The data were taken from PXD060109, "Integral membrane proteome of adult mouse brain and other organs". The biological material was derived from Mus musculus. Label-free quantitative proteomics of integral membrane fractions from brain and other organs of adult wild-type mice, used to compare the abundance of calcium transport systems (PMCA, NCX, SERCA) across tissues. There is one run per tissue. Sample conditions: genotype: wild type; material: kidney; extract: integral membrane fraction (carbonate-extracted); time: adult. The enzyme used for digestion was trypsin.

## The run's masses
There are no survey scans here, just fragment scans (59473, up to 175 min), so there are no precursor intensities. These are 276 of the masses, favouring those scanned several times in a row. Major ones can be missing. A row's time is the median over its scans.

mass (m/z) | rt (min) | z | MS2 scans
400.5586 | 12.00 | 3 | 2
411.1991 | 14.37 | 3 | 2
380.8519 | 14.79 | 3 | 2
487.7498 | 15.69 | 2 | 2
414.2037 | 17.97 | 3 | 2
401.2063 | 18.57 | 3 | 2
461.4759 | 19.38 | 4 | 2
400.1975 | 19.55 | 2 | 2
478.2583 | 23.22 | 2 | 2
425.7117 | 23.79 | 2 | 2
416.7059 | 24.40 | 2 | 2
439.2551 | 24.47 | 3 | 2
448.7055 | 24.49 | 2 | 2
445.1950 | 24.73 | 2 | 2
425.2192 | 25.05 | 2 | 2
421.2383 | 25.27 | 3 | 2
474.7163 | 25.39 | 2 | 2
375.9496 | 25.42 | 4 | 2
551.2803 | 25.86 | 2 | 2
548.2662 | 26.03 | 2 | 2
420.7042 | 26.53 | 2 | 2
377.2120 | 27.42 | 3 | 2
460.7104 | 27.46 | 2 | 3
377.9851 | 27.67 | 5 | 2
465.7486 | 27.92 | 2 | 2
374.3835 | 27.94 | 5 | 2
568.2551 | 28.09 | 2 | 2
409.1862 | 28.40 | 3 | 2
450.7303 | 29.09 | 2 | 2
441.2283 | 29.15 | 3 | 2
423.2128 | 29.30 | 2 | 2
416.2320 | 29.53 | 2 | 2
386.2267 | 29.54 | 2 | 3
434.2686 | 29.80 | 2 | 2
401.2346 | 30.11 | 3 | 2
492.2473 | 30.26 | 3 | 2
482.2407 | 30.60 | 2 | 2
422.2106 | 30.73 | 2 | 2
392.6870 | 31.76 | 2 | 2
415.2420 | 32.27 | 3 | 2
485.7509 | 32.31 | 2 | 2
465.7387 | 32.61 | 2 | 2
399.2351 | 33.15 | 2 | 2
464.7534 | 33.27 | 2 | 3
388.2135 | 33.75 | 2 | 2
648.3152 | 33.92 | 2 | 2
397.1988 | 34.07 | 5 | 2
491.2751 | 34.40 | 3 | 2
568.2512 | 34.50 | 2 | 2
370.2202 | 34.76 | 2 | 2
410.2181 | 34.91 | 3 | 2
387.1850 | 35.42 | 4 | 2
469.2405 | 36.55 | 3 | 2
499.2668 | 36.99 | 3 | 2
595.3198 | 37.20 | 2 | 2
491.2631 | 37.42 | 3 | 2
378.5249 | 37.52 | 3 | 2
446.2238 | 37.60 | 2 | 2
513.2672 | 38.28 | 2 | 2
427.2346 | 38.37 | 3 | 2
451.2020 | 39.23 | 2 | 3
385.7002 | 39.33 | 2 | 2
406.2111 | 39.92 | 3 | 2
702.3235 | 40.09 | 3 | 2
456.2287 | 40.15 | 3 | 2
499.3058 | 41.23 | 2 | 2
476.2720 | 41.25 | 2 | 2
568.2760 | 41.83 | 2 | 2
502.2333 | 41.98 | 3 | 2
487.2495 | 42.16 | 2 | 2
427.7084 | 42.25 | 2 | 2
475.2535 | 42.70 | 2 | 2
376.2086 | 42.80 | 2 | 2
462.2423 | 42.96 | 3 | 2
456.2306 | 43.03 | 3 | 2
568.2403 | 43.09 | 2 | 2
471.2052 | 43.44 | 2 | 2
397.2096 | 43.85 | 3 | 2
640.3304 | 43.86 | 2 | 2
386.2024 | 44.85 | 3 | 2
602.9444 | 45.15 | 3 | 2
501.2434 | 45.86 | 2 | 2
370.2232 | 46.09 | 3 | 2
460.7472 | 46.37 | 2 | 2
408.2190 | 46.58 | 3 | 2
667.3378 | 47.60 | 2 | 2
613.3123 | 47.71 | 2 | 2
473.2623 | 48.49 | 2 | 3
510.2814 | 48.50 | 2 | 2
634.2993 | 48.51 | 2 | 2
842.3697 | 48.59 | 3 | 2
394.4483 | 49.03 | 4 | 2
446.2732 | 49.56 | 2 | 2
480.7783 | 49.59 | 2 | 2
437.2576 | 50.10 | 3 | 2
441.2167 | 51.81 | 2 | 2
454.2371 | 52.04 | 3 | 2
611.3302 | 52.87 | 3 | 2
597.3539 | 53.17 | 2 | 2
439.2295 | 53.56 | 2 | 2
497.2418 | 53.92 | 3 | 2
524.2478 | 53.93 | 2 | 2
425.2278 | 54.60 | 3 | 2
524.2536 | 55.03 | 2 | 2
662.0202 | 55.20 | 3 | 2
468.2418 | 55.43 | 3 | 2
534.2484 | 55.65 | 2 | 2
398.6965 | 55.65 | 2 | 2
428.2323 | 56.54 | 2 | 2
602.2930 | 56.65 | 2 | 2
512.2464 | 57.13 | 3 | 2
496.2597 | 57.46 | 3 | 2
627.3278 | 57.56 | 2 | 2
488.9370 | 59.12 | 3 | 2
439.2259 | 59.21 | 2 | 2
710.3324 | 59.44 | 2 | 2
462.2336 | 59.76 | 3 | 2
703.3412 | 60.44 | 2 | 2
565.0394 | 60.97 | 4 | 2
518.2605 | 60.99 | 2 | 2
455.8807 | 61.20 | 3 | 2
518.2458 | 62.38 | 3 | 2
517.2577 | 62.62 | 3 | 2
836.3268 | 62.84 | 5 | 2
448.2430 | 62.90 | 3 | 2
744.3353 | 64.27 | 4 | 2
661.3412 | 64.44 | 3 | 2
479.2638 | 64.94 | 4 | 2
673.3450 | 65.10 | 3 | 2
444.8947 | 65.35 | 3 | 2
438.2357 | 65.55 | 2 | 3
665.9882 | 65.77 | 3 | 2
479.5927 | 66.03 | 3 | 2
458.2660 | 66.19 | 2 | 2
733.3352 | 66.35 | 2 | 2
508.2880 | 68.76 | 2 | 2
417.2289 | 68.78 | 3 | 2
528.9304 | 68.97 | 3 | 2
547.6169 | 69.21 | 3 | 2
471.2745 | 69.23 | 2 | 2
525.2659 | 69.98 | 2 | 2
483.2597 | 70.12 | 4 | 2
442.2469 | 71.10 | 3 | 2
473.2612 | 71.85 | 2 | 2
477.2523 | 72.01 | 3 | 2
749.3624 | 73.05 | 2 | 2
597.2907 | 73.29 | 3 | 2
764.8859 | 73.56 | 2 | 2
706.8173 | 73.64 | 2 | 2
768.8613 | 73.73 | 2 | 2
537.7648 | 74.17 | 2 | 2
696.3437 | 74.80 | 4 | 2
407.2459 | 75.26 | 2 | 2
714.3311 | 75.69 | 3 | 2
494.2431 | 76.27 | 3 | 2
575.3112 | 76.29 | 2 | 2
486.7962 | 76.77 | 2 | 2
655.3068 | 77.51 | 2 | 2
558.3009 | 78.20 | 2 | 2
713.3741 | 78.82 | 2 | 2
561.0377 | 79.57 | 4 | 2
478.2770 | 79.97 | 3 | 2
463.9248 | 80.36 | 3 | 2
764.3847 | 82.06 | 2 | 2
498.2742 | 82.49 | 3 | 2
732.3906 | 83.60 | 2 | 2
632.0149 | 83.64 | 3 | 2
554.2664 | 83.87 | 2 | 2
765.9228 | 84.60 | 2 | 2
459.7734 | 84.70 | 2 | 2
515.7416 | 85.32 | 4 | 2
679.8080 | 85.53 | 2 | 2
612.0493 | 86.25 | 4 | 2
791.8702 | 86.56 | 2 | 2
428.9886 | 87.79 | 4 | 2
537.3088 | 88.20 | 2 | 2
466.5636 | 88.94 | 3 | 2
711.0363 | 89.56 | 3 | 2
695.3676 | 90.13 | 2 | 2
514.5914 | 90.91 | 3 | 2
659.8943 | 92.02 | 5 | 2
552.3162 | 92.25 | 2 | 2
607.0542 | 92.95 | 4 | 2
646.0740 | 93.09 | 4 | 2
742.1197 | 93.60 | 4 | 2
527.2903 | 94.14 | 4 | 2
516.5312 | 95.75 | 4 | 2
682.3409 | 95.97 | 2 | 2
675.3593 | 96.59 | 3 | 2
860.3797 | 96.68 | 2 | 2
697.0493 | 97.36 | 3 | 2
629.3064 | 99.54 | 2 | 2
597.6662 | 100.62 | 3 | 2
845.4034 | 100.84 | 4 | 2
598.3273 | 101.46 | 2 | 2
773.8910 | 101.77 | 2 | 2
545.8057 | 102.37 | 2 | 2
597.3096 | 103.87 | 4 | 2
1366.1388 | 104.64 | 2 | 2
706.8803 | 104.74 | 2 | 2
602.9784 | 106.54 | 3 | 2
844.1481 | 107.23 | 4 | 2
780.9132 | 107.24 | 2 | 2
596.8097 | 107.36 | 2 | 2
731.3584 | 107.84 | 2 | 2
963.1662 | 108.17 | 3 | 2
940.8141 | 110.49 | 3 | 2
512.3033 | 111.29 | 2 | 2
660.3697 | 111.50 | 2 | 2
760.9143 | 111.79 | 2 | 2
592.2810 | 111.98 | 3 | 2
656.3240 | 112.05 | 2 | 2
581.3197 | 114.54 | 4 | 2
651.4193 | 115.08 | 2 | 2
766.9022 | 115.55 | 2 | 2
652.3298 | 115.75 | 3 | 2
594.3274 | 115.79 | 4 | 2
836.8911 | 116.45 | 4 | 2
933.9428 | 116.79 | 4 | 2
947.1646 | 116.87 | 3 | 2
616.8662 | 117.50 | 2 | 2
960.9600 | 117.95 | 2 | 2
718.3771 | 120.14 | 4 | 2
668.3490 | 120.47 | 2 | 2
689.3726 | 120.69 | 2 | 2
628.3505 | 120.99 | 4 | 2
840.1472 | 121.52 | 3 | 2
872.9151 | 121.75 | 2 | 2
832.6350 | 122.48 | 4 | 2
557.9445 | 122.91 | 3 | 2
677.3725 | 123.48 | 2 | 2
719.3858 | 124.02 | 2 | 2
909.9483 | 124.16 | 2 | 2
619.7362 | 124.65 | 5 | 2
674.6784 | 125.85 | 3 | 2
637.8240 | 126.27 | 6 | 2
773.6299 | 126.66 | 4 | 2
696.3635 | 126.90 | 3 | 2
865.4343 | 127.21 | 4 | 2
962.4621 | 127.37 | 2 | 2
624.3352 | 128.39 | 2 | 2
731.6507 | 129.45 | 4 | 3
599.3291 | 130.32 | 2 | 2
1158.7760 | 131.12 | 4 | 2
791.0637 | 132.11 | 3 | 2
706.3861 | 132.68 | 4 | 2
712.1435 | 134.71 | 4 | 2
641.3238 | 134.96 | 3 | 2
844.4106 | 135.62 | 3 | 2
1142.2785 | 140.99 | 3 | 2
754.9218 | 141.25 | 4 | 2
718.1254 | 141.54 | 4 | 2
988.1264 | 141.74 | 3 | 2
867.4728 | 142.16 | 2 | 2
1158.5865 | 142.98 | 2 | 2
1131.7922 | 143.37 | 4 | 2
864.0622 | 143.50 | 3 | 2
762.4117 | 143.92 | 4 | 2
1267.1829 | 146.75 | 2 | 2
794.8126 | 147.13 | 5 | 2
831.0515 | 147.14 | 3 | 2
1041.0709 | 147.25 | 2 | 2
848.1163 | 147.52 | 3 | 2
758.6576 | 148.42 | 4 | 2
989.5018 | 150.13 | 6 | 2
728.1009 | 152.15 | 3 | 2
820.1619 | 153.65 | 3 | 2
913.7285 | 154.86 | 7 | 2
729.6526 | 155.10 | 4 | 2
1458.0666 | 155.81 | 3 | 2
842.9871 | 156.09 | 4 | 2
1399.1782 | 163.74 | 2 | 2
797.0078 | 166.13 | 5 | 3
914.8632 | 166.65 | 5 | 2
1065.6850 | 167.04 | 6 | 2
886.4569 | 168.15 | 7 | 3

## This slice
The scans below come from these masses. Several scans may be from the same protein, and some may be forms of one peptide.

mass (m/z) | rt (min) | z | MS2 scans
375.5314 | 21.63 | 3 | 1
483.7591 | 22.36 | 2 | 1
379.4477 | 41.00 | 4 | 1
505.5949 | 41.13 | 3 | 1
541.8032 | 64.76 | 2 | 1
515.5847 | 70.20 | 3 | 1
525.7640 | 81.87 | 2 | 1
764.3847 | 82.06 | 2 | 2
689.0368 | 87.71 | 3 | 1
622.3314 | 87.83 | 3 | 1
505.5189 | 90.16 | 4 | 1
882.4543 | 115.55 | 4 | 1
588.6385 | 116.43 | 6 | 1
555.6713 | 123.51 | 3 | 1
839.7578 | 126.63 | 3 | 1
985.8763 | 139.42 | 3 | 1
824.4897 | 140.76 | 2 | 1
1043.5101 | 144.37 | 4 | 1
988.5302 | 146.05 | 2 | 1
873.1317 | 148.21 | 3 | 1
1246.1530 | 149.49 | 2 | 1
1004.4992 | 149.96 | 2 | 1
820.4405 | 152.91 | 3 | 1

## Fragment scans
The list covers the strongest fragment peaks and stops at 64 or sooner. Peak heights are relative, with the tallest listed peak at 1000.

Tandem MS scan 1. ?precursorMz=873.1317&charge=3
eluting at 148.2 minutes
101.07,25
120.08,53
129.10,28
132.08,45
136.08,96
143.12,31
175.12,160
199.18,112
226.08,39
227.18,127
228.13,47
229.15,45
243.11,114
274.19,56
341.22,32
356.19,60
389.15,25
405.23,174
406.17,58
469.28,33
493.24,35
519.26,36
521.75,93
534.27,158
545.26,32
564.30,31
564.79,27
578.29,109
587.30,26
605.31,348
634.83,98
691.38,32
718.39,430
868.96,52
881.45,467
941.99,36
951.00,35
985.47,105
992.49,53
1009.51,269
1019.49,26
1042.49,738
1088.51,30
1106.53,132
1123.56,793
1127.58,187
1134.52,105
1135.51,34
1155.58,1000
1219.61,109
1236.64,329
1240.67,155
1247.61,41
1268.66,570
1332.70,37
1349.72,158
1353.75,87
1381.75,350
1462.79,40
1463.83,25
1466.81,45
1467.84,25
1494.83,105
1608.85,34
Leading candidate: [-17.0265]-QFLNRDDIGIILINQYIAEMVR (0.99)
From: V-type proton ATPase subunit F (Atp6v1f, Q9D1K2)
Interpreted peaks: imm(Q) at 101.07; imm(F) at 120.08; imm(Y) at 136.08; y1 at 175.12; internal II-CO at 199.18; internal II at 227.18; internal LN at 228.13; internal NQ at 243.11; y2 at 274.19; internal LIN at 341.22; internal INQ at 356.19; y3 at 405.23; internal NQY at 406.17; internal LINQ at 469.28; b8^2 at 493.24; internal INQY at 519.26; b9^2 at 521.75; y4 at 534.27; b10^2 at 578.29; y5-H2O at 587.30; y5 at 605.31; b11^2 at 634.83; b12^2 at 691.38; y6 at 718.39; b15^2 at 868.96; y7 at 881.45; b16-NH3^2 at 941.99; b8 at 985.47; y8-NH3 at 992.49; y8 at 1009.51; b9 at 1042.49; y9-NH3 at 1106.53; y9 at 1123.56; a10 at 1127.58; b10 at 1155.58; y10-NH3 at 1219.61; y10 at 1236.64; a11 at 1240.67; b11 at 1268.66; y11-NH3 at 1332.70; y11 at 1349.72; a12 at 1353.75; b12 at 1381.75; y12 at 1462.79; b13 at 1494.83

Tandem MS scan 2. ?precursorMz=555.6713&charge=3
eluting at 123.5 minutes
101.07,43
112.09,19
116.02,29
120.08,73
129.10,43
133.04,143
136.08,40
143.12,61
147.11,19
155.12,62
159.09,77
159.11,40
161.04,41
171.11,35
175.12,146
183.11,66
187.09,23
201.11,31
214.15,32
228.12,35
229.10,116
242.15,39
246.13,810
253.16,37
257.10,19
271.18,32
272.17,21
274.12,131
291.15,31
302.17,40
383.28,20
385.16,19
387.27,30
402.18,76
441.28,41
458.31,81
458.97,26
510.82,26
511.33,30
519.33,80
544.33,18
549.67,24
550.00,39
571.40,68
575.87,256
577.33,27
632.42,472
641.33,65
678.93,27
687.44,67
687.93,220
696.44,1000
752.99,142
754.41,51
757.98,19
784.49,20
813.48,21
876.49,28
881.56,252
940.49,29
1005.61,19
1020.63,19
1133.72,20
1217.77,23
Leading candidate: C[+57.0215]LQLLRPGGVLAVLR (0.99)
From: Catechol O-methyltransferase domain-containing protein 1 (Comtd1, Q8BIG7)
Interpreted peaks: imm(Q) at 101.07; imm(R-NH3) at 112.09; a1 at 133.04; internal AV-CO at 143.12; internal AV at 171.11; y1 at 175.12; internal LQ-CO at 214.15; internal LQ at 242.15; a2 at 246.13; y2-NH3 at 271.18; b2 at 274.12; internal LLR at 383.28; b3-NH3 at 385.16; y3 at 387.27; b3 at 402.18; y9^2 at 441.28; y4 at 458.31; y10-NH3^2 at 510.82; y10^2 at 519.33; parent-H2O^3 at 549.67; parent-NH3^3 at 550.00; y5 at 571.40; y11^2 at 575.87; y12^2 at 632.42; y13-NH3^2 at 687.93; y13^2 at 696.44; y14^2 at 752.99; y8 at 784.49; y9 at 881.56; y10-NH3 at 1020.63; y11-NH3 at 1133.72

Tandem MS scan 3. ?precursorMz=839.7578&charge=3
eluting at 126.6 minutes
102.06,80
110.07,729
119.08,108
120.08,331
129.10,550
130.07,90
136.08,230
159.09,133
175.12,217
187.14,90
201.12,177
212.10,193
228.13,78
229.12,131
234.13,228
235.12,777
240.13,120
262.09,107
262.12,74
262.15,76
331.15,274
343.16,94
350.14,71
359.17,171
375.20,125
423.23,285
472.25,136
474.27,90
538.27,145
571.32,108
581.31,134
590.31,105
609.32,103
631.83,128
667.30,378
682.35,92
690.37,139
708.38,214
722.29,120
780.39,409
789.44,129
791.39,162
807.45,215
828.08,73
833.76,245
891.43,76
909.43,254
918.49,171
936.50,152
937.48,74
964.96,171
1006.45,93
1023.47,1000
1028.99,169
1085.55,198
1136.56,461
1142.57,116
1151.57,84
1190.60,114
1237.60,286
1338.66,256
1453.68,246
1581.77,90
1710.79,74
Leading candidate: HPNFLVVEKDTTINEIEDTFR (0.99)
From: V-type proton ATPase subunit F (Atp6v1f, Q9D1K2)
Interpreted peaks: imm(E) at 102.06; imm(H) at 110.07; imm(F) at 120.08; y1 at 175.12; internal VE-CO at 201.12; internal PN at 212.10; internal IN at 228.13; internal VE at 229.12; b2 at 235.12; internal NF at 262.12; b3-H2O at 331.15; internal PNF at 359.17; internal NFL at 375.20; y3 at 423.23; internal PNFL at 472.25; internal NFLV at 474.27; y4 at 538.27; internal PNFLV at 571.32; b10-H2O^2 at 581.31; b10^2 at 590.31; b5 at 609.32; b11-H2O^2 at 631.83; y5 at 667.30; b12-H2O^2 at 682.35; b6-H2O at 690.37; b6 at 708.38; y6 at 780.39; b7-H2O at 789.44; y13^2 at 791.39; b7 at 807.45; parent-H2O^3 at 833.76; y7-H2O at 891.43; y7 at 909.43; b8-H2O at 918.49; b8 at 936.50; y8-NH3 at 1006.45; y8 at 1023.47; y9 at 1136.56; y20^2 at 1190.60; y10 at 1237.60; y11 at 1338.66; y12 at 1453.68; y13 at 1581.77; y14 at 1710.79

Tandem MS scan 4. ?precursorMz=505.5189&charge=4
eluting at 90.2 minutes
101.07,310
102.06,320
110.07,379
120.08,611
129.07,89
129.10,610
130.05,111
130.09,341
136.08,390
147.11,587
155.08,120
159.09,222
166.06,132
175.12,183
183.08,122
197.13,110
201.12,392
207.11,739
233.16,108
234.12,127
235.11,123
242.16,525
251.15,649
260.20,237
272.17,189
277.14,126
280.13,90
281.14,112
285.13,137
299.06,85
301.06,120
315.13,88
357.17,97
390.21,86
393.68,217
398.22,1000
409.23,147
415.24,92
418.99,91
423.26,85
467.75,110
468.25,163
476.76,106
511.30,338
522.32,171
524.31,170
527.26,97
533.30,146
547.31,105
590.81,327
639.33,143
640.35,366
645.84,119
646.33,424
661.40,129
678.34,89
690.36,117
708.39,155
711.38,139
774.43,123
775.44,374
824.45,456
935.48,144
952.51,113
Leading candidate: IHFIEAQDLQGKDTYLK (0.99)
From: Extended synaptotagmin-2 (Esyt2, Q3TZZ7)
Interpreted peaks: imm(Q) at 101.07; imm(E) at 102.06; imm(H) at 110.07; imm(F) at 120.08; y1-H2O at 129.10; y1-NH3 at 130.09; imm(Y) at 136.08; y1 at 147.11; b2 at 251.15; y2 at 260.20; internal HF at 285.13; internal AQD at 315.13; internal QDL at 357.17; b3 at 398.22; y3 at 423.26; y8-H2O^2 at 467.75; y8-NH3^2 at 468.25; y8^2 at 476.76; b4 at 511.30; y4 at 524.31; internal HFIE at 527.26; y9^2 at 533.30; y10^2 at 590.81; y5 at 639.33; b5 at 640.35; y11-H2O^2 at 645.84; y11-NH3^2 at 646.33; y12^2 at 690.36; b6 at 711.38; y7 at 824.45; y8-NH3 at 935.48; y8 at 952.51

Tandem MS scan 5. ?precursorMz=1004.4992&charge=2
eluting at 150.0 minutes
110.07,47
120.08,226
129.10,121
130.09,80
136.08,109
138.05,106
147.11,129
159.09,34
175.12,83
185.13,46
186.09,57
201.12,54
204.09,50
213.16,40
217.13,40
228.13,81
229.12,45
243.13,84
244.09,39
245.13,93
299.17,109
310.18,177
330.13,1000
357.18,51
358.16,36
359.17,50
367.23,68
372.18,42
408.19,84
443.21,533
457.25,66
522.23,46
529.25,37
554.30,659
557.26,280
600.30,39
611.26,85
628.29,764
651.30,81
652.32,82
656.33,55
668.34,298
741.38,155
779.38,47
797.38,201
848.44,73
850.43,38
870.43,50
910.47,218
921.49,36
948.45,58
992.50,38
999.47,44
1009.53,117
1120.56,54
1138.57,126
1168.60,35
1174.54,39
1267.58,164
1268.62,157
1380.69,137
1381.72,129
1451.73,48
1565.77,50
Leading candidate: [+27.9949]-SDVLNALEEVIENPFYK (0.90)
From: UDP-glucuronosyltransferase 2B17 (Ugt2b17, P17717)
Interpreted peaks: imm(F) at 120.08; y1-H2O at 129.10; y1-NH3 at 130.09; imm(Y) at 136.08; y1 at 147.11; internal AL at 185.13; internal NA at 186.09; internal EV-CO at 201.12; internal VL at 213.16; internal PF-CO at 217.13; internal LN at 228.13; internal EV at 229.12; internal LE at 243.13; internal EN at 244.09; internal PF at 245.13; internal LNA at 299.17; y2 at 310.18; b3 at 330.13; internal IEN at 357.18; internal EEV at 358.16; internal NPF at 359.17; internal LEE at 372.18; b4 at 443.21; y3 at 457.25; y4 at 554.30; b5 at 557.26; a6 at 600.30; b6-NH3 at 611.26; b6 at 628.29; y5-NH3 at 651.30; y5 at 668.34; b7 at 741.38; y6-H2O at 779.38; y6 at 797.38; b8 at 870.43; y7 at 910.47; y8-NH3 at 992.50; b9 at 999.47; y8 at 1009.53; y9-H2O at 1120.56; y9 at 1138.57; y11 at 1380.69; y12 at 1451.73; y13 at 1565.77

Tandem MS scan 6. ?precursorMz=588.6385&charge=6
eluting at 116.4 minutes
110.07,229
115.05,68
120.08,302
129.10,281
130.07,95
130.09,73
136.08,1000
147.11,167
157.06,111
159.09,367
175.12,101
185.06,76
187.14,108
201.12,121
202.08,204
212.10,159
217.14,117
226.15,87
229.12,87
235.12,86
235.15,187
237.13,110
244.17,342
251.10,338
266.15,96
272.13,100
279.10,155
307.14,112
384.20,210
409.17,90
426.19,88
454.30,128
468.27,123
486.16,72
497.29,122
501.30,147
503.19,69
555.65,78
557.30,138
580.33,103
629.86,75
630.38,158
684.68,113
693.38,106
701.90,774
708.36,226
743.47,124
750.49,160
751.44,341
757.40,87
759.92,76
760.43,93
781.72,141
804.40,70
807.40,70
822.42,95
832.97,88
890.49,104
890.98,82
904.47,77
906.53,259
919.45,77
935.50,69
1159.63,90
Leading candidate: SNWDLEFPHPTLPNVDYVGGLHC[+57.0215]KPAKPLPK (0.90)
From: UDP-glucuronosyltransferase 2B17 (Ugt2b17, P17717)
Interpreted peaks: imm(H) at 110.07; internal GG at 115.05; imm(F) at 120.08; y1-H2O at 129.10; y1-NH3 at 130.09; imm(Y) at 136.08; y1 at 147.11; imm(W) at 159.09; b2-NH3 at 185.06; internal DL-CO at 201.12; b2 at 202.08; internal PN at 212.10; y2-H2O at 226.15; internal DL at 229.12; internal PH at 235.12; y2 at 244.17; internal DY-CO at 251.10; internal DY at 279.10; internal HC[+57.0215]K at 426.19; y4 at 454.30; y13^3 at 468.27; b4-NH3 at 486.16; y14^3 at 501.30; b4 at 503.19; y15^3 at 555.65; y13^2 at 701.90; y7 at 750.49; y14^2 at 751.44; y15^2 at 832.97; y16^2 at 890.49

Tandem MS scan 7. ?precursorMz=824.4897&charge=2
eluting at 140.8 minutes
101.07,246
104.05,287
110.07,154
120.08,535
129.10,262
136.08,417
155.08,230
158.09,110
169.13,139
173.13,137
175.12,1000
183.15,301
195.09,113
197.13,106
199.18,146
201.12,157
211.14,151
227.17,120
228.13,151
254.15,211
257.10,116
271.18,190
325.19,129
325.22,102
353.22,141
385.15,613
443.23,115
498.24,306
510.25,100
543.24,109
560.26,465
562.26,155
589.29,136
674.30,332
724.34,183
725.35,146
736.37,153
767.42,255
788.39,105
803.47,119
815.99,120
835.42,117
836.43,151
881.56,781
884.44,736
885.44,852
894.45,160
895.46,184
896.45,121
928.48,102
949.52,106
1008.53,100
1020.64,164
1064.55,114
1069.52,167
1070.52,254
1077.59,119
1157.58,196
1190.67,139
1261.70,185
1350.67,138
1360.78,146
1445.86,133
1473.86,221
Against scan 2, this peptide measures about 17.03 Da lighter. Recurring here: scan 2's y1 and y9. Shifted by that mass: that scan's b2 to 257.10, b3 to 385.15.
Leading candidate: C[+39.9949]LQLLRPGGVLAVLR (0.75)
From: Catechol O-methyltransferase domain-containing protein 1 (Comtd1, Q8BIG7), if the peptide is right
Interpreted peaks: imm(Q) at 101.07; y1-NH3 at 158.09; y1 at 175.12; b2 at 257.10; y2-NH3 at 271.18; b3 at 385.15; b4 at 498.24; b6 at 767.42; parent-NH3^2 at 815.99; y9 at 881.56; y10-NH3 at 1020.64; b10 at 1077.59; b11 at 1190.67; b12 at 1261.70; b13 at 1360.78; a14 at 1445.86; b14 at 1473.86

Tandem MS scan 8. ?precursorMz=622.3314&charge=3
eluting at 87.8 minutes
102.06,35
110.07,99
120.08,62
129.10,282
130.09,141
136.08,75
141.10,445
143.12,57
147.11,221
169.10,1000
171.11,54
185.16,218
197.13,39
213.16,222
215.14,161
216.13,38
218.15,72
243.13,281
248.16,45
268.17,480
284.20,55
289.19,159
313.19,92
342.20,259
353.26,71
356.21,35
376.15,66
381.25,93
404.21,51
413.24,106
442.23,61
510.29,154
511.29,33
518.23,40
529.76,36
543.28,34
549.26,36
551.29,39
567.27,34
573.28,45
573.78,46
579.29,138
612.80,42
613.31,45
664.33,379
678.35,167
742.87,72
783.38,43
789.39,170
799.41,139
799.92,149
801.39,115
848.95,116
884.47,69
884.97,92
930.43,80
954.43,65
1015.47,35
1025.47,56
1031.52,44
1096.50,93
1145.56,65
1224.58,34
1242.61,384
Leading candidate: PAVLEIPSKEHPYDAAK (0.99)
From: V-type proton ATPase subunit F (Atp6v1f, Q9D1K2)
Interpreted peaks: imm(E) at 102.06; imm(H) at 110.07; y1-H2O at 129.10; y1-NH3 at 130.09; imm(Y) at 136.08; a2 at 141.10; internal AV-CO at 143.12; y1 at 147.11; b2 at 169.10; internal AV at 171.11; internal VL-CO at 185.16; internal VL at 213.16; internal LE-CO at 215.14; internal SK at 216.13; y2 at 218.15; internal LE at 243.13; b3 at 268.17; internal AVL at 284.20; y3 at 289.19; internal PSK at 313.19; internal VLE at 342.20; a4 at 353.26; internal LEI at 356.21; internal PYD at 376.15; b4 at 381.25; y4 at 404.21; internal AVLE at 413.24; internal PSKE at 442.23; b5 at 510.29; internal PYDAA at 518.23; y9^2 at 529.76; y5 at 567.27; y10^2 at 573.28; y10^2 iso1 at 573.78; internal PSKEH at 579.29; y11-H2O^2 at 612.80; y11-H2O^2 iso1 at 613.31; y6 at 664.33; y12^2 at 678.35; y13^2 at 742.87; y7-H2O at 783.38; y14^2 at 799.41; y14^2 iso1 at 799.92; y7 at 801.39; y15^2 at 848.95; y16^2 at 884.47; y16^2 iso1 at 884.97; y8 at 930.43; y10 at 1145.56; y11 at 1242.61

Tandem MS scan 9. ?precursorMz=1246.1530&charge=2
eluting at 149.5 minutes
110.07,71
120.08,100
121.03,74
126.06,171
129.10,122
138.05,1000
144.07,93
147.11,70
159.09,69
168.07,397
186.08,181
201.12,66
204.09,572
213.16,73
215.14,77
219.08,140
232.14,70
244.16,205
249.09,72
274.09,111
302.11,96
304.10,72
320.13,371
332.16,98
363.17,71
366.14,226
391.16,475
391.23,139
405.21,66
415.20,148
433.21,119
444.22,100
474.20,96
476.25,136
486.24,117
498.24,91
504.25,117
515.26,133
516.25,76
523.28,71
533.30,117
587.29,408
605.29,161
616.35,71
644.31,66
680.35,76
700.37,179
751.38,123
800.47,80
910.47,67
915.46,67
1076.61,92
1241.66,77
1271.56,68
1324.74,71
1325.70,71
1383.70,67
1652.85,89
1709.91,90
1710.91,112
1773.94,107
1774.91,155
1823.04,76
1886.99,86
Leading candidate: ATM[+15.9949]ALTLGGTAYAIYLLAM[+15.9949]AAFPK (0.99)
From: Cytochrome c oxidase subunit 7A2, mitochondrial (Cox7a2, P48771)
Interpreted peaks: imm(F) at 120.08; y1-H2O at 129.10; y1 at 147.11; y2 at 244.16; b3-H2O at 302.11; b3 at 320.13; internal M[+15.9949]AL at 332.16; a4 at 363.17; b4 at 391.16; y3 at 391.23; internal TM[+15.9949]AL at 433.21; a5 at 476.25; b5-H2O at 486.24; b5 at 504.25; y5 at 533.30; b6-H2O at 587.29; b6 at 605.29; y6-CH4SO at 616.35; y6 at 680.35; b7-H2O at 700.37; y7 at 751.38; y8-CH4SO at 800.47; b10-H2O at 915.46; y10-CH4SO at 1076.61; y12 at 1324.74; y17 at 1773.94; y18 at 1886.99

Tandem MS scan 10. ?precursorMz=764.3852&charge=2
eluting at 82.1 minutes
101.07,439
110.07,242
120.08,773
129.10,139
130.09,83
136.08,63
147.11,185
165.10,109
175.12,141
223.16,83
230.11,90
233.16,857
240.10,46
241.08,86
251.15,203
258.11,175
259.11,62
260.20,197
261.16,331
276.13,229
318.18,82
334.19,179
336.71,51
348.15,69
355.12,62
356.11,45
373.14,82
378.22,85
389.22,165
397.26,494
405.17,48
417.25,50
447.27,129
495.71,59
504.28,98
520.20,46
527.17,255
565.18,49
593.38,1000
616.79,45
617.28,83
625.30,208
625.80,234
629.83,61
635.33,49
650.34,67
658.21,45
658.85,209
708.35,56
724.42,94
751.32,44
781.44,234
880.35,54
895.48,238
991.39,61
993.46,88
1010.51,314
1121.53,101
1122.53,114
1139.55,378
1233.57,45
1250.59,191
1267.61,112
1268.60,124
Leading candidate: LFQEDNGMPVHLK (0.99)
From: Cytochrome c oxidase subunit 7A2, mitochondrial (Cox7a2, P48771)
Interpreted peaks: imm(Q) at 101.07; imm(H) at 110.07; imm(F) at 120.08; y1-H2O at 129.10; y1-NH3 at 130.09; y1 at 147.11; internal HL-CO at 223.16; internal QE-CO at 230.11; a2 at 233.16; internal QE-H2O at 240.10; internal HL at 251.15; internal QE at 258.11; y2 at 260.20; b2 at 261.16; internal FQ at 276.13; internal PVH at 334.19; internal QED-H2O at 355.12; internal QED at 373.14; b3 at 389.22; y3 at 397.26; internal FQE at 405.17; internal PVHL at 447.27; y5 at 593.38; y11-H2O^2 at 625.30; y11-NH3^2 at 625.80; y6 at 724.42; y7 at 781.44; y8 at 895.48; y9 at 1010.51; y10 at 1139.55; y11 at 1267.61

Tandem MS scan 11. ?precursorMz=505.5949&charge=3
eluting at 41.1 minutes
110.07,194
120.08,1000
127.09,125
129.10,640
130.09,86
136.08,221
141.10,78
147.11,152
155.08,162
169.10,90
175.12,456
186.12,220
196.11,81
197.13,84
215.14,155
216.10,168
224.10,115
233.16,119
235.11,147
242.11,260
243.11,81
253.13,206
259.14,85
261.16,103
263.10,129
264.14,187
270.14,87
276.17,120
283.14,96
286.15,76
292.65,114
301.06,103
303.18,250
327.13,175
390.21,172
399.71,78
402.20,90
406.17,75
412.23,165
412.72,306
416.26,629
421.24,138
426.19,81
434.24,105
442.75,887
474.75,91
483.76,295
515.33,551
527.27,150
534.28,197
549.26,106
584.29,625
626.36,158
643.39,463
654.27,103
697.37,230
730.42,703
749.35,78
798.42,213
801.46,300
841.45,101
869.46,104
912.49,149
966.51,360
Leading candidate: FDGKTPATLGHNTR (0.99)
From: UDP-glucuronosyltransferase 2B17 (Ugt2b17, P17717)
Interpreted peaks: imm(H) at 110.07; imm(F) at 120.08; y1 at 175.12; b4-NH3^2 at 216.10; a2 at 235.11; y2-NH3 at 259.14; b2 at 263.10; y4^2 at 264.14; internal TPA at 270.14; y2 at 276.17; y5^2 at 292.65; y3 at 390.21; y7^2 at 399.71; y9-H2O^2 at 474.75; y9^2 at 483.76; y4 at 527.27; y10^2 at 534.28; b5 at 549.26; y5 at 584.29; y6 at 697.37; y7 at 798.42; y8 at 869.46; y9 at 966.51

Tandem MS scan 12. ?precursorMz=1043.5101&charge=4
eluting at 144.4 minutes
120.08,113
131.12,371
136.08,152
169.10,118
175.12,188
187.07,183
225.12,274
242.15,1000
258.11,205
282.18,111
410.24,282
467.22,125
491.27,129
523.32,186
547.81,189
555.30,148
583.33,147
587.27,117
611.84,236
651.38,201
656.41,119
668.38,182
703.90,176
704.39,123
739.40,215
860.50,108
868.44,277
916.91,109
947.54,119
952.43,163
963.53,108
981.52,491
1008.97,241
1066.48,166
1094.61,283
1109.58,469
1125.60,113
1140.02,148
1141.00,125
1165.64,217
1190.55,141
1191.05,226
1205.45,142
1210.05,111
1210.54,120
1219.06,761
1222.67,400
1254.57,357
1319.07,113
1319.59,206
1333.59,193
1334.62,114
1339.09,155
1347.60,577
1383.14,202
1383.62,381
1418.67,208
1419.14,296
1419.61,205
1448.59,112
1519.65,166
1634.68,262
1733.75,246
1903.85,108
Leading candidate: LQPALQTLDELLAAGEAGTFDIAVVDADKENC[+57.0215]TAYYER (0.99)
From: Catechol O-methyltransferase domain-containing protein 1 (Comtd1, Q8BIG7)
Interpreted peaks: imm(F) at 120.08; imm(Y) at 136.08; internal PA at 169.10; y1 at 175.12; internal GE at 187.07; b2-NH3 at 225.12; b2 at 242.15; internal AGE at 258.11; internal PAL at 282.18; b4 at 410.24; y3 at 467.22; b5 at 523.32; b6 at 651.38; y15^2 at 916.91; y16^2 at 952.43; y17^2 at 1008.97; y18^2 at 1066.48; b10 at 1109.58; y19^2 at 1140.02; y20^2 at 1190.55; y20^2 iso1 at 1191.05; y21-H2O^2 at 1210.05; y21-NH3^2 at 1210.54; y21^2 at 1219.06; b11 at 1222.67; y22^2 at 1254.57; y10 at 1333.59; y24-NH3^2 at 1339.09; y24^2 at 1347.60; y12 at 1519.65; y13 at 1634.68; y14 at 1733.75; y16 at 1903.85

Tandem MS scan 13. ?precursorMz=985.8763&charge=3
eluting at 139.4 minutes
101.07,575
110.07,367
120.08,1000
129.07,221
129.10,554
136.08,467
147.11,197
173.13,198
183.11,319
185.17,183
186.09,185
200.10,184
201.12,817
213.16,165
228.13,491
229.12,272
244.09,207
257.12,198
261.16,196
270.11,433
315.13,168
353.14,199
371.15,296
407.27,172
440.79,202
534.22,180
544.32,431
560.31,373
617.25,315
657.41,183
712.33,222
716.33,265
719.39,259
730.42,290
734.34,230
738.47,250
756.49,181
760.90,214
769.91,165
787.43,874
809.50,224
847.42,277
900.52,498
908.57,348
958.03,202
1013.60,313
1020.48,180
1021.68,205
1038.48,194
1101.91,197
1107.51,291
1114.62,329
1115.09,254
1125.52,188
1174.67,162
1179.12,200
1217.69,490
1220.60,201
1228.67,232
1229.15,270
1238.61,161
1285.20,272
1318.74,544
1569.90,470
Leading candidate: [+42.0106]-AGRGKLIAVIGDEDTVTGFLLGGIGELNK (0.95)
From: V-type proton ATPase subunit F (Atp6v1f, Q9D1K2)
Interpreted peaks: imm(F) at 120.08; y1-H2O at 129.10; y1 at 147.11; internal LGG at 228.13; y2 at 261.16; y5 at 560.31; b14^2 at 719.39; b7 at 738.47; b15-H2O^2 at 760.90; b15^2 at 769.91; y8 at 787.43; b8 at 809.50; y9 at 900.52; b9 at 908.57; y10 at 1013.60; y12 at 1217.69; y13 at 1318.74

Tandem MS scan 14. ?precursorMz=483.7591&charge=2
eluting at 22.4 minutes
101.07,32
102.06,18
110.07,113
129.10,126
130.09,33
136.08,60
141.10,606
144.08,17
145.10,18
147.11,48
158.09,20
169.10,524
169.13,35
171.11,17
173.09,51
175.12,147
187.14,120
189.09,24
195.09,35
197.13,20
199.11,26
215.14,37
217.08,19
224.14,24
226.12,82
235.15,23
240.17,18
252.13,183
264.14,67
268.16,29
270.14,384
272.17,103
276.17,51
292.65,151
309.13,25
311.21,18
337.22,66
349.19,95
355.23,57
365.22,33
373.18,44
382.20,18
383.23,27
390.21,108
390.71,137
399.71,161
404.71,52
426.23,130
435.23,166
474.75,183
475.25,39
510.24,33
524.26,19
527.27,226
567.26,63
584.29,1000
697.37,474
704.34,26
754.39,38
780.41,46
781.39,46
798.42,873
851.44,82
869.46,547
Relative to scan 11, the neutral mass is about 548.26 Da lighter. Shared peaks include scan 11's y4, y4^2, y5, y5^2, y6, y7, y7^2 and y8.
Leading candidate: PATLGHNTR (0.99)
From: UDP-glucuronosyltransferase 2B17 (Ugt2b17, P17717)
Interpreted peaks: imm(H) at 110.07; a2 at 141.10; internal AT-CO at 145.10; y1-NH3 at 158.09; b2 at 169.10; internal LG at 171.11; internal AT at 173.09; y1 at 175.12; internal TL-CO at 187.14; internal GH at 195.09; internal TL-H2O at 197.13; internal TL at 215.14; b3-H2O at 252.13; y4^2 at 264.14; b3 at 270.14; y2 at 276.17; y5^2 at 292.65; internal GHN at 309.13; y6^2 at 349.19; a4 at 355.23; b4-H2O at 365.22; y3-NH3 at 373.18; b4 at 383.23; y3 at 390.21; y7-H2O^2 at 390.71; y7^2 at 399.71; y8-H2O^2 at 426.23; y8^2 at 435.23; parent-H2O^2 at 474.75; parent-NH3^2 at 475.25; y4-NH3 at 510.24; y4 at 527.27; y5-NH3 at 567.26; y5 at 584.29; y6 at 697.37; y7-H2O at 780.41; y7-NH3 at 781.39; y7 at 798.42; y8-H2O at 851.44; y8 at 869.46

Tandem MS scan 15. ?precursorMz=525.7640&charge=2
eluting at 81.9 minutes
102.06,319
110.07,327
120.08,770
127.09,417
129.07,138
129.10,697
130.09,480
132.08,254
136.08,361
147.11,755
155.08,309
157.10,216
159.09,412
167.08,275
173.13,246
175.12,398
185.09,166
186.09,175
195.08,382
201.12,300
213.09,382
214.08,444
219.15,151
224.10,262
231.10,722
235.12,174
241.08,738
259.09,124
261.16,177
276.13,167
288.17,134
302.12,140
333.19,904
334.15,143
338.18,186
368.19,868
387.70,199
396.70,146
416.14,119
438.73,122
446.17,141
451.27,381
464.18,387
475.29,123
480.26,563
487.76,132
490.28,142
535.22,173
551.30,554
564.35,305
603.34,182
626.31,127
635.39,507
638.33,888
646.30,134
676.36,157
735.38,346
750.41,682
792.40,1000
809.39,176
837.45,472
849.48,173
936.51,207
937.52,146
Leading candidate: [+27.9949]-GGASDALLYR (0.85)
From: Cytochrome c oxidase subunit 7A2, mitochondrial (Cox7a2, P48771)
Interpreted peaks: imm(Y) at 136.08; y1 at 175.12; a3 at 186.09; b3 at 214.08; y2 at 338.18; b5 at 416.14; y3 at 451.27; y4 at 564.35; y5 at 635.39; y6 at 750.41; y7 at 837.45

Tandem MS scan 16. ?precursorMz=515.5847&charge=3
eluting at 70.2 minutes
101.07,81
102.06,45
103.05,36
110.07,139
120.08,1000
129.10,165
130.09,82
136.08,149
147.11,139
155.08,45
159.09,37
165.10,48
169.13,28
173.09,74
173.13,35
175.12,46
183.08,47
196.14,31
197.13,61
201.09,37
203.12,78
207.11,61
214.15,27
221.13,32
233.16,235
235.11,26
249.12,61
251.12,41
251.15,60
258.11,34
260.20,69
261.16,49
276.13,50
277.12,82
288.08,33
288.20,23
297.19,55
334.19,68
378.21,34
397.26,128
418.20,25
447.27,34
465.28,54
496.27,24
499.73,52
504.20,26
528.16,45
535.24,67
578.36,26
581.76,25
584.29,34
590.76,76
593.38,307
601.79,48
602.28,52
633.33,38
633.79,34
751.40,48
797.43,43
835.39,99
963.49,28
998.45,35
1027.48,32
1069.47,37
Relative to scan 10, this peptide measures about 16.98 Da heavier. Shared peaks include scan 10's b2, y1, y2, y3 and y5. Moved by the same mass: scan 10's y9 to 1027.48.
Leading candidate: LFQEDN[+0.9840]GM[+15.9949]PVHLK (0.95)
From: Cytochrome c oxidase subunit 7A2, mitochondrial (Cox7a2, P48771)
Interpreted peaks: imm(Q) at 101.07; imm(E) at 102.06; imm(H) at 110.07; imm(F) at 120.08; y1-H2O at 129.10; y1-NH3 at 130.09; y1 at 147.11; internal PV-CO at 169.13; internal PV at 197.13; a2 at 233.16; internal HL at 251.15; internal QE at 258.11; y2 at 260.20; b2 at 261.16; internal FQ at 276.13; internal DN[+0.9840]G at 288.08; y5^2 at 297.19; internal PVH at 334.19; y3 at 397.26; internal PVHL at 447.27; y5 at 593.38; y11-H2O^2 at 633.79; y7 at 797.43; y9-CH4SO at 963.49; y9 at 1027.48

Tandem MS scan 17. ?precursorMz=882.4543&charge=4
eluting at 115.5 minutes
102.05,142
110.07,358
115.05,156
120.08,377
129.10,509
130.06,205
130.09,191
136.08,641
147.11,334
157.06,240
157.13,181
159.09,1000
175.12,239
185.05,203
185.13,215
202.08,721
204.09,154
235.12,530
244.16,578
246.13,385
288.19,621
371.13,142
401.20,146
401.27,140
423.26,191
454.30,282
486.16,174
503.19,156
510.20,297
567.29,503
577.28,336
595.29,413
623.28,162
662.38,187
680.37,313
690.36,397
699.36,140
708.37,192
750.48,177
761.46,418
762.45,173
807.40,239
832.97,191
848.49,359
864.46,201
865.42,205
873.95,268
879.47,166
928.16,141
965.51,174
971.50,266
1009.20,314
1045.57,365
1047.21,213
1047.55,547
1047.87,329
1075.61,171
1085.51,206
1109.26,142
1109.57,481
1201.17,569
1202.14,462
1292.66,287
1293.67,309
The same neutral mass as scan 6, in a different charge state. The peaks in common include that scan's b2, b4, y1, y2, y4, y7 and y15^2.
Leading candidate: SNWDLEFPHPTLPNVDYVGGLHC[+57.0215]KPAKPLPK (0.90)
From: UDP-glucuronosyltransferase 2B17 (Ugt2b17, P17717)
Interpreted peaks: imm(E) at 102.05; imm(H) at 110.07; imm(F) at 120.08; y1-H2O at 129.10; y1-NH3 at 130.09; imm(Y) at 136.08; y1 at 147.11; imm(W) at 159.09; b2-NH3 at 185.05; b2 at 202.08; y2 at 244.16; b3-NH3 at 371.13; y4 at 454.30; b4-NH3 at 486.16; b4 at 503.19; y7 at 750.48; y15^2 at 832.97; b15-H2O^2 at 865.42; y25^3 at 928.16; y19^2 at 1045.57; y28^3 at 1047.21; y28^3 iso1 at 1047.55

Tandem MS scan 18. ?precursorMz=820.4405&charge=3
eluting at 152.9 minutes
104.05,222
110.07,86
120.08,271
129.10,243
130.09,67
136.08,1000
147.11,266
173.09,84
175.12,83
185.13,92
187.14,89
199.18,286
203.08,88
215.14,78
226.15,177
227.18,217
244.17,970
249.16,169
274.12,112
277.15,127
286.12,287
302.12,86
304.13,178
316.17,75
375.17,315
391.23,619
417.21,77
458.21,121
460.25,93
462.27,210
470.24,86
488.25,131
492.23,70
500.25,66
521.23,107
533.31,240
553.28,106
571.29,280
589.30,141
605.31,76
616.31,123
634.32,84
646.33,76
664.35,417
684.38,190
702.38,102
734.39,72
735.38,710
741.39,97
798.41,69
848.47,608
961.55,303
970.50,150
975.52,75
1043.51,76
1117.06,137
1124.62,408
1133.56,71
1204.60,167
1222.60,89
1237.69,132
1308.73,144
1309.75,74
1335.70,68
Relative to scan 9, the neutral mass is about 31.99 Da lighter. The peaks in common include that scan's y1, y2, y3 and y5.
Leading candidate: ATMALTLGGTAYAIYLLAMAAFPK (0.99)
From: Cytochrome c oxidase subunit 7A2, mitochondrial (Cox7a2, P48771)
Interpreted peaks: imm(M) at 104.05; imm(F) at 120.08; y1-H2O at 129.10; y1-NH3 at 130.09; imm(Y) at 136.08; y1 at 147.11; b2 at 173.09; internal AL at 185.13; internal LT-CO at 187.14; internal LL-CO at 199.18; internal MA at 203.08; internal LT at 215.14; y2-H2O at 226.15; internal LL at 227.18; y2 at 244.17; internal IY-CO at 249.16; internal AMA at 274.12; internal IY at 277.15; b3-H2O at 286.12; b3 at 304.13; internal MAL at 316.17; b4 at 375.17; y3 at 391.23; internal TMAL at 417.21; a5 at 460.25; y4 at 462.27; b5-H2O at 470.24; b5 at 488.25; y5 at 533.31; b6-H2O at 571.29; b6 at 589.30; y6 at 664.35; b7-H2O at 684.38; b7 at 702.38; y7 at 735.38; b8-H2O at 741.39; y8 at 848.47; y9 at 961.55; b11-H2O at 970.50; y10 at 1124.62; b12-H2O at 1133.56; b13-H2O at 1204.60; b13 at 1222.60; y11 at 1237.69; y12 at 1308.73; b14 at 1335.70

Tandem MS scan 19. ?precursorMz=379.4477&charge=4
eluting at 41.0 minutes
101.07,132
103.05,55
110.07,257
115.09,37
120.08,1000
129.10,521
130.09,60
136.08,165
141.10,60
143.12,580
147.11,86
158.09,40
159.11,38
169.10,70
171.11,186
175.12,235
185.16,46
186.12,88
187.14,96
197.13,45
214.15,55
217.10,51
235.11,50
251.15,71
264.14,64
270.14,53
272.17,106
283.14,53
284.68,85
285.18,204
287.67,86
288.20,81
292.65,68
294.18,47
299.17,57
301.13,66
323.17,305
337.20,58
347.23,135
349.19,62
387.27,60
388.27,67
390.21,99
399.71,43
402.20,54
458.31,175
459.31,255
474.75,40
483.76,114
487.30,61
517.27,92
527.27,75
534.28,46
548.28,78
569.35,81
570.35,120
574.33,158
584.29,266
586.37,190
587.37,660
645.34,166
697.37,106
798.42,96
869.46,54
The same neutral mass as scan 11, at another charge and at about the same time. Recurring here: scan 11's y5, y5^2, y6, y7, y7^2, y8, y9^2 and y10^2.
Leading candidate: FDGKTPATLGHNTR (0.99)
From: UDP-glucuronosyltransferase 2B17 (Ugt2b17, P17717)
Interpreted peaks: imm(H) at 110.07; imm(F) at 120.08; y1-NH3 at 158.09; y1 at 175.12; a2 at 235.11; y4^2 at 264.14; internal TPA at 270.14; y5^2 at 292.65; y6^2 at 349.19; y3 at 390.21; y7^2 at 399.71; internal DGKT at 402.20; y9-H2O^2 at 474.75; y9^2 at 483.76; y4 at 527.27; y10^2 at 534.28; y5 at 584.29; y6 at 697.37; y7 at 798.42; y8 at 869.46

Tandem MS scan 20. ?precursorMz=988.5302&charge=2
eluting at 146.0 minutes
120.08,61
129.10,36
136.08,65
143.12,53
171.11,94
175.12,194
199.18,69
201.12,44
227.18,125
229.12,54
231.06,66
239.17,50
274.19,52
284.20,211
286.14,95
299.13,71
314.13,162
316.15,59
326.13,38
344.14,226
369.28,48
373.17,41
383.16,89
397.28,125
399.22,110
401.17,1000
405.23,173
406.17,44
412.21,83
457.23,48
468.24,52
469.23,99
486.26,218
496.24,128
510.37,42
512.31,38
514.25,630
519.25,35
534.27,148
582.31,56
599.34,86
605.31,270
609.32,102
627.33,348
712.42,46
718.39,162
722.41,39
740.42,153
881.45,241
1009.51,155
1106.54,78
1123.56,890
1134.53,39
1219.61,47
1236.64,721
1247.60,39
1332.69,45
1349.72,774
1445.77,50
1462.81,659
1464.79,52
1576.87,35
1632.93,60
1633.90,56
Relative to scan 1, this peptide measures about 641.33 Da lighter. The peaks in common include scan 1's y5, y6, y7, y8, y9, y10, y11 and y12. Shifted by that mass: scan 1's b8 to 344.14 (b3 here), b9 to 401.17 (b4 here), b10 to 514.25 (b5 here), b11 to 627.33 (b6 here), b12 to 740.42 (b7 here).
Leading candidate: DDIGIILINQYIAEMVR (0.99)
From: V-type proton ATPase subunit F (Atp6v1f, Q9D1K2)
Interpreted peaks: imm(Y) at 136.08; internal IG-CO at 143.12; internal IG at 171.11; y1 at 175.12; internal II-CO at 199.18; internal DI-CO at 201.12; internal II at 227.18; internal DI at 229.12; b2 at 231.06; y2 at 274.19; internal IGI at 284.20; internal DIG at 286.14; a3 at 316.15; b3-H2O at 326.13; b3 at 344.14; a4 at 373.17; b4-H2O at 383.16; internal IGII at 397.28; internal DIGI at 399.22; b4 at 401.17; y3 at 405.23; internal NQY at 406.17; a5 at 486.26; b5-H2O at 496.24; b5 at 514.25; internal INQY at 519.25; y4 at 534.27; a6 at 599.34; y5 at 605.31; b6-H2O at 609.32; b6 at 627.33; a7 at 712.42; y6 at 718.39; b7-H2O at 722.41; b7 at 740.42; y7 at 881.45; y8 at 1009.51; y9-NH3 at 1106.54; y9 at 1123.56; y10-NH3 at 1219.61; y10 at 1236.64; y11-NH3 at 1332.69; y11 at 1349.72; y12-NH3 at 1445.77; y12 at 1462.81; y14 at 1632.93

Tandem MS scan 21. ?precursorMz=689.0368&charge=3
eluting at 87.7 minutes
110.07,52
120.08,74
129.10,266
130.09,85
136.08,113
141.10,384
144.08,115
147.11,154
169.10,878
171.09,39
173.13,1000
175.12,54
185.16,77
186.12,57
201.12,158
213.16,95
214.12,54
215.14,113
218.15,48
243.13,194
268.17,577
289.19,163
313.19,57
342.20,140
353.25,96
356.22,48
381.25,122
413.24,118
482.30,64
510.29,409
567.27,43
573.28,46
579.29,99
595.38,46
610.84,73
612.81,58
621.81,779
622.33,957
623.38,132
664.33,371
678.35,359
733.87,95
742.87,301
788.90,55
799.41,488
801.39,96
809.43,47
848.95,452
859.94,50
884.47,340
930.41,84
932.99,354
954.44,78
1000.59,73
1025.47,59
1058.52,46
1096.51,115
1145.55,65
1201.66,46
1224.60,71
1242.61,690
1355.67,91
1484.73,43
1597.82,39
Compared with scan 8, this peptide measures about 200.12 Da heavier. Recurring here: that scan's y10, y10^2, y11, y12^2, y13^2, y14^2, y15^2 and y16^2.
Leading candidate: SIPAVLEIPSKEHPYDAAK (0.99)
From: V-type proton ATPase subunit F (Atp6v1f, Q9D1K2)
Interpreted peaks: imm(H) at 110.07; y1-H2O at 129.10; y1-NH3 at 130.09; imm(Y) at 136.08; internal PA-CO at 141.10; y1 at 147.11; internal PA at 169.10; a2 at 173.13; internal VL-CO at 185.16; b2 at 201.12; internal VL at 213.16; internal LE-CO at 215.14; y2 at 218.15; internal LE at 243.13; internal PAV at 268.17; y3 at 289.19; internal PSK at 313.19; internal VLE at 342.20; internal LEI at 356.22; internal IPAV at 381.25; internal AVLE at 413.24; internal PAVLE at 510.29; y5 at 567.27; y10^2 at 573.28; internal PSKEH at 579.29; y11-H2O^2 at 612.81; y11^2 at 621.81; y17^3 at 622.33; internal PAVLEI at 623.38; y6 at 664.33; y12^2 at 678.35; y13-H2O^2 at 733.87; y13^2 at 742.87; y14^2 at 799.41; y7 at 801.39; y15^2 at 848.95; y16^2 at 884.47; y17^2 at 932.99; y9 at 1058.52; y10 at 1145.55; y11-H2O at 1224.60; y11 at 1242.61; y13 at 1484.73; y14 at 1597.82

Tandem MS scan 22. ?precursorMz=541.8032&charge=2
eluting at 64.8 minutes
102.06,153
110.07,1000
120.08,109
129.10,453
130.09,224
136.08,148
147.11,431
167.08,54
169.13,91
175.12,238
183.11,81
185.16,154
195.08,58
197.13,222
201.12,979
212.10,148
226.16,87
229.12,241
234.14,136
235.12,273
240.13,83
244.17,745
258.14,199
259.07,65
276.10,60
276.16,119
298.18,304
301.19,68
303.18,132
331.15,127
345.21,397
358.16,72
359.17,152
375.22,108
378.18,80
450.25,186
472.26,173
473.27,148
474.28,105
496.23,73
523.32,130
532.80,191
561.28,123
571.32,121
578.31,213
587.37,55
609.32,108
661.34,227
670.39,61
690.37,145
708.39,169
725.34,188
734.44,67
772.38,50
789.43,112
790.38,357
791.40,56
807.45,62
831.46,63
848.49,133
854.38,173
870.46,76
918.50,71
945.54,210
Compared with scan 3, the neutral mass is about 1434.66 Da lighter. Shared peaks include scan 3's b2, b5, b6 and b7. Moved by the same mass, divided by the ion's charge: that scan's y20^2 to 473.27 (y8^2 here).
Leading candidate: HPNFLVVEK (0.99)
From: V-type proton ATPase subunit F (Atp6v1f, Q9D1K2)
Interpreted peaks: imm(E) at 102.06; imm(H) at 110.07; imm(F) at 120.08; y1-H2O at 129.10; y1-NH3 at 130.09; y1 at 147.11; b2 at 235.12; y2-H2O at 258.14; y2 at 276.16; b3-H2O at 331.15; internal PNF at 359.17; y3 at 375.22; internal PNFL at 472.26; y8^2 at 473.27; b4 at 496.23; parent-H2O^2 at 532.80; internal PNFLV at 571.32; y5 at 587.37; b5 at 609.32; internal PNFLVV at 670.39; b6-H2O at 690.37; b6 at 708.39; y6 at 734.44; b7-H2O at 789.43; b7 at 807.45; y7-NH3 at 831.46; y7 at 848.49; y8 at 945.54
Likely also present: DLEM[+15.9949]QFQR, charge 2, m/z 541.75; its peaks: y1 at 175.12; b2 at 229.12; y2 at 303.18; b3 at 358.16; y3 at 450.25; y4 at 578.31; y5 at 725.34; y6 at 854.38

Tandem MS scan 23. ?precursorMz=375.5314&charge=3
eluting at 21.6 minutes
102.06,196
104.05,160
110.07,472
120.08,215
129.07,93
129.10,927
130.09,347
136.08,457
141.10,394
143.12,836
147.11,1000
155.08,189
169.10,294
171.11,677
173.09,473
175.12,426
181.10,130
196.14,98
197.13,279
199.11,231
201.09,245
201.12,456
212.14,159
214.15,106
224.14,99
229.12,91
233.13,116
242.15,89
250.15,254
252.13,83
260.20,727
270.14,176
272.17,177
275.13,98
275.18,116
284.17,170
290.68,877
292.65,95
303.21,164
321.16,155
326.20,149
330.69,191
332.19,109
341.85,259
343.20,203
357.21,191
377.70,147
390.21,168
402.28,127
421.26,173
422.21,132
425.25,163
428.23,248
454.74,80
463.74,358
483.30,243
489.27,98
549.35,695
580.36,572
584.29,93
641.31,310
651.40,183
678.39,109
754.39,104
Compared with scan 14, the neutral mass is about 158.07 Da heavier. The peaks in common include scan 14's y1 and y3. Moved by the same mass, divided by the ion's charge: scan 14's y6^2 to 428.23 (y7^2 here).
Leading candidate: TPATLGH[+57.0215]NTR (0.90)
From: UDP-glucuronosyltransferase 2B17 (Ugt2b17, P17717)
Interpreted peaks: imm(H) at 110.07; a2 at 171.11; y1 at 175.12; b2-H2O at 181.10; b2 at 199.11; b3-H2O at 252.13; b3 at 270.14; y4^2 at 292.65; y5^2 at 321.16; y9^3 at 341.85; internal ATLG at 343.20; y6^2 at 377.70; y3 at 390.21; y7^2 at 428.23; y8-H2O^2 at 454.74; y8^2 at 463.74; y4 at 584.29; y5 at 641.31; y6 at 754.39

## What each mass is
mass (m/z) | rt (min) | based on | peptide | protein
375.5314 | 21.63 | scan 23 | TPATLGH[+57.0215]NTR | Ugt2b17
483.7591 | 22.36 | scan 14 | PATLGHNTR | Ugt2b17
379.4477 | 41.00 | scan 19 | FDGKTPATLGHNTR | Ugt2b17
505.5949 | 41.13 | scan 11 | FDGKTPATLGHNTR | Ugt2b17
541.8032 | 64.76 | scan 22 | HPNFLVVEK | Atp6v1f
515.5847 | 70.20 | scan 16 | LFQEDN[+0.9840]GM[+15.9949]PVHLK | Cox7a2
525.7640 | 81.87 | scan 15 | [+27.9949]-GGASDALLYR | Cox7a2
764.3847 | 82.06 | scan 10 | LFQEDNGMPVHLK | Cox7a2
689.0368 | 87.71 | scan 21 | SIPAVLEIPSKEHPYDAAK | Atp6v1f
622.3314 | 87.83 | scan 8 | PAVLEIPSKEHPYDAAK | Atp6v1f
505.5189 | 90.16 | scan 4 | IHFIEAQDLQGKDTYLK | Esyt2
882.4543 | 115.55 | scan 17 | SNWDLEFPHPTLPNVDYVGGLHC[+57.0215]KPAKPLPK | Ugt2b17
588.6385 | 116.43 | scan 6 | SNWDLEFPHPTLPNVDYVGGLHC[+57.0215]KPAKPLPK | Ugt2b17
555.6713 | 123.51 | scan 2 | C[+57.0215]LQLLRPGGVLAVLR | Comtd1
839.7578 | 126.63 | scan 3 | HPNFLVVEKDTTINEIEDTFR | Atp6v1f
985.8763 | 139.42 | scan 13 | [+42.0106]-AGRGKLIAVIGDEDTVTGFLLGGIGELNK | Atp6v1f
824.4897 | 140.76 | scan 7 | C[+39.9949]LQLLRPGGVLAVLR (uncertain) | Comtd1, if the peptide is right
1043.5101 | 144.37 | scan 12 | LQPALQTLDELLAAGEAGTFDIAVVDADKENC[+57.0215]TAYYER | Comtd1
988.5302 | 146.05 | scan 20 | DDIGIILINQYIAEMVR | Atp6v1f
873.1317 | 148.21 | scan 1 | [-17.0265]-QFLNRDDIGIILINQYIAEMVR | Atp6v1f
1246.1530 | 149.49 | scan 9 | ATM[+15.9949]ALTLGGTAYAIYLLAM[+15.9949]AAFPK | Cox7a2
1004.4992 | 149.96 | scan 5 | [+27.9949]-SDVLNALEEVIENPFYK | Ugt2b17
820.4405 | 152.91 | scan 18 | ATMALTLGGTAYAIYLLAMAAFPK | Cox7a2

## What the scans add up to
- Scans 1, 3, 8, 13, 20, 21 and 22: 7 peptides of V-type proton ATPase subunit F (Atp6v1f, Q9D1K2). These scans cover residues 2-30, 33-75 and 84-102 of its 119 residues.
- Scans 2 and 12: 2 peptides of Catechol O-methyltransferase domain-containing protein 1 (Comtd1, Q8BIG7). These scans cover residues 160-212 of its 262 residues. Scan 7 may belong here too.
- Scans 5, 6, 11, 14, 17, 19 and 23: 5 peptides of UDP-glucuronosyltransferase 2B17 (Ugt2b17, P17717). These scans cover residues 261-291, 340-353 and 424-440 of its 530 residues.
- Scans 9, 10, 15, 16 and 18: 3 peptides of Cytochrome c oxidase subunit 7A2, mitochondrial (Cox7a2, P48771). These scans cover residues 34-80 of its 83 residues.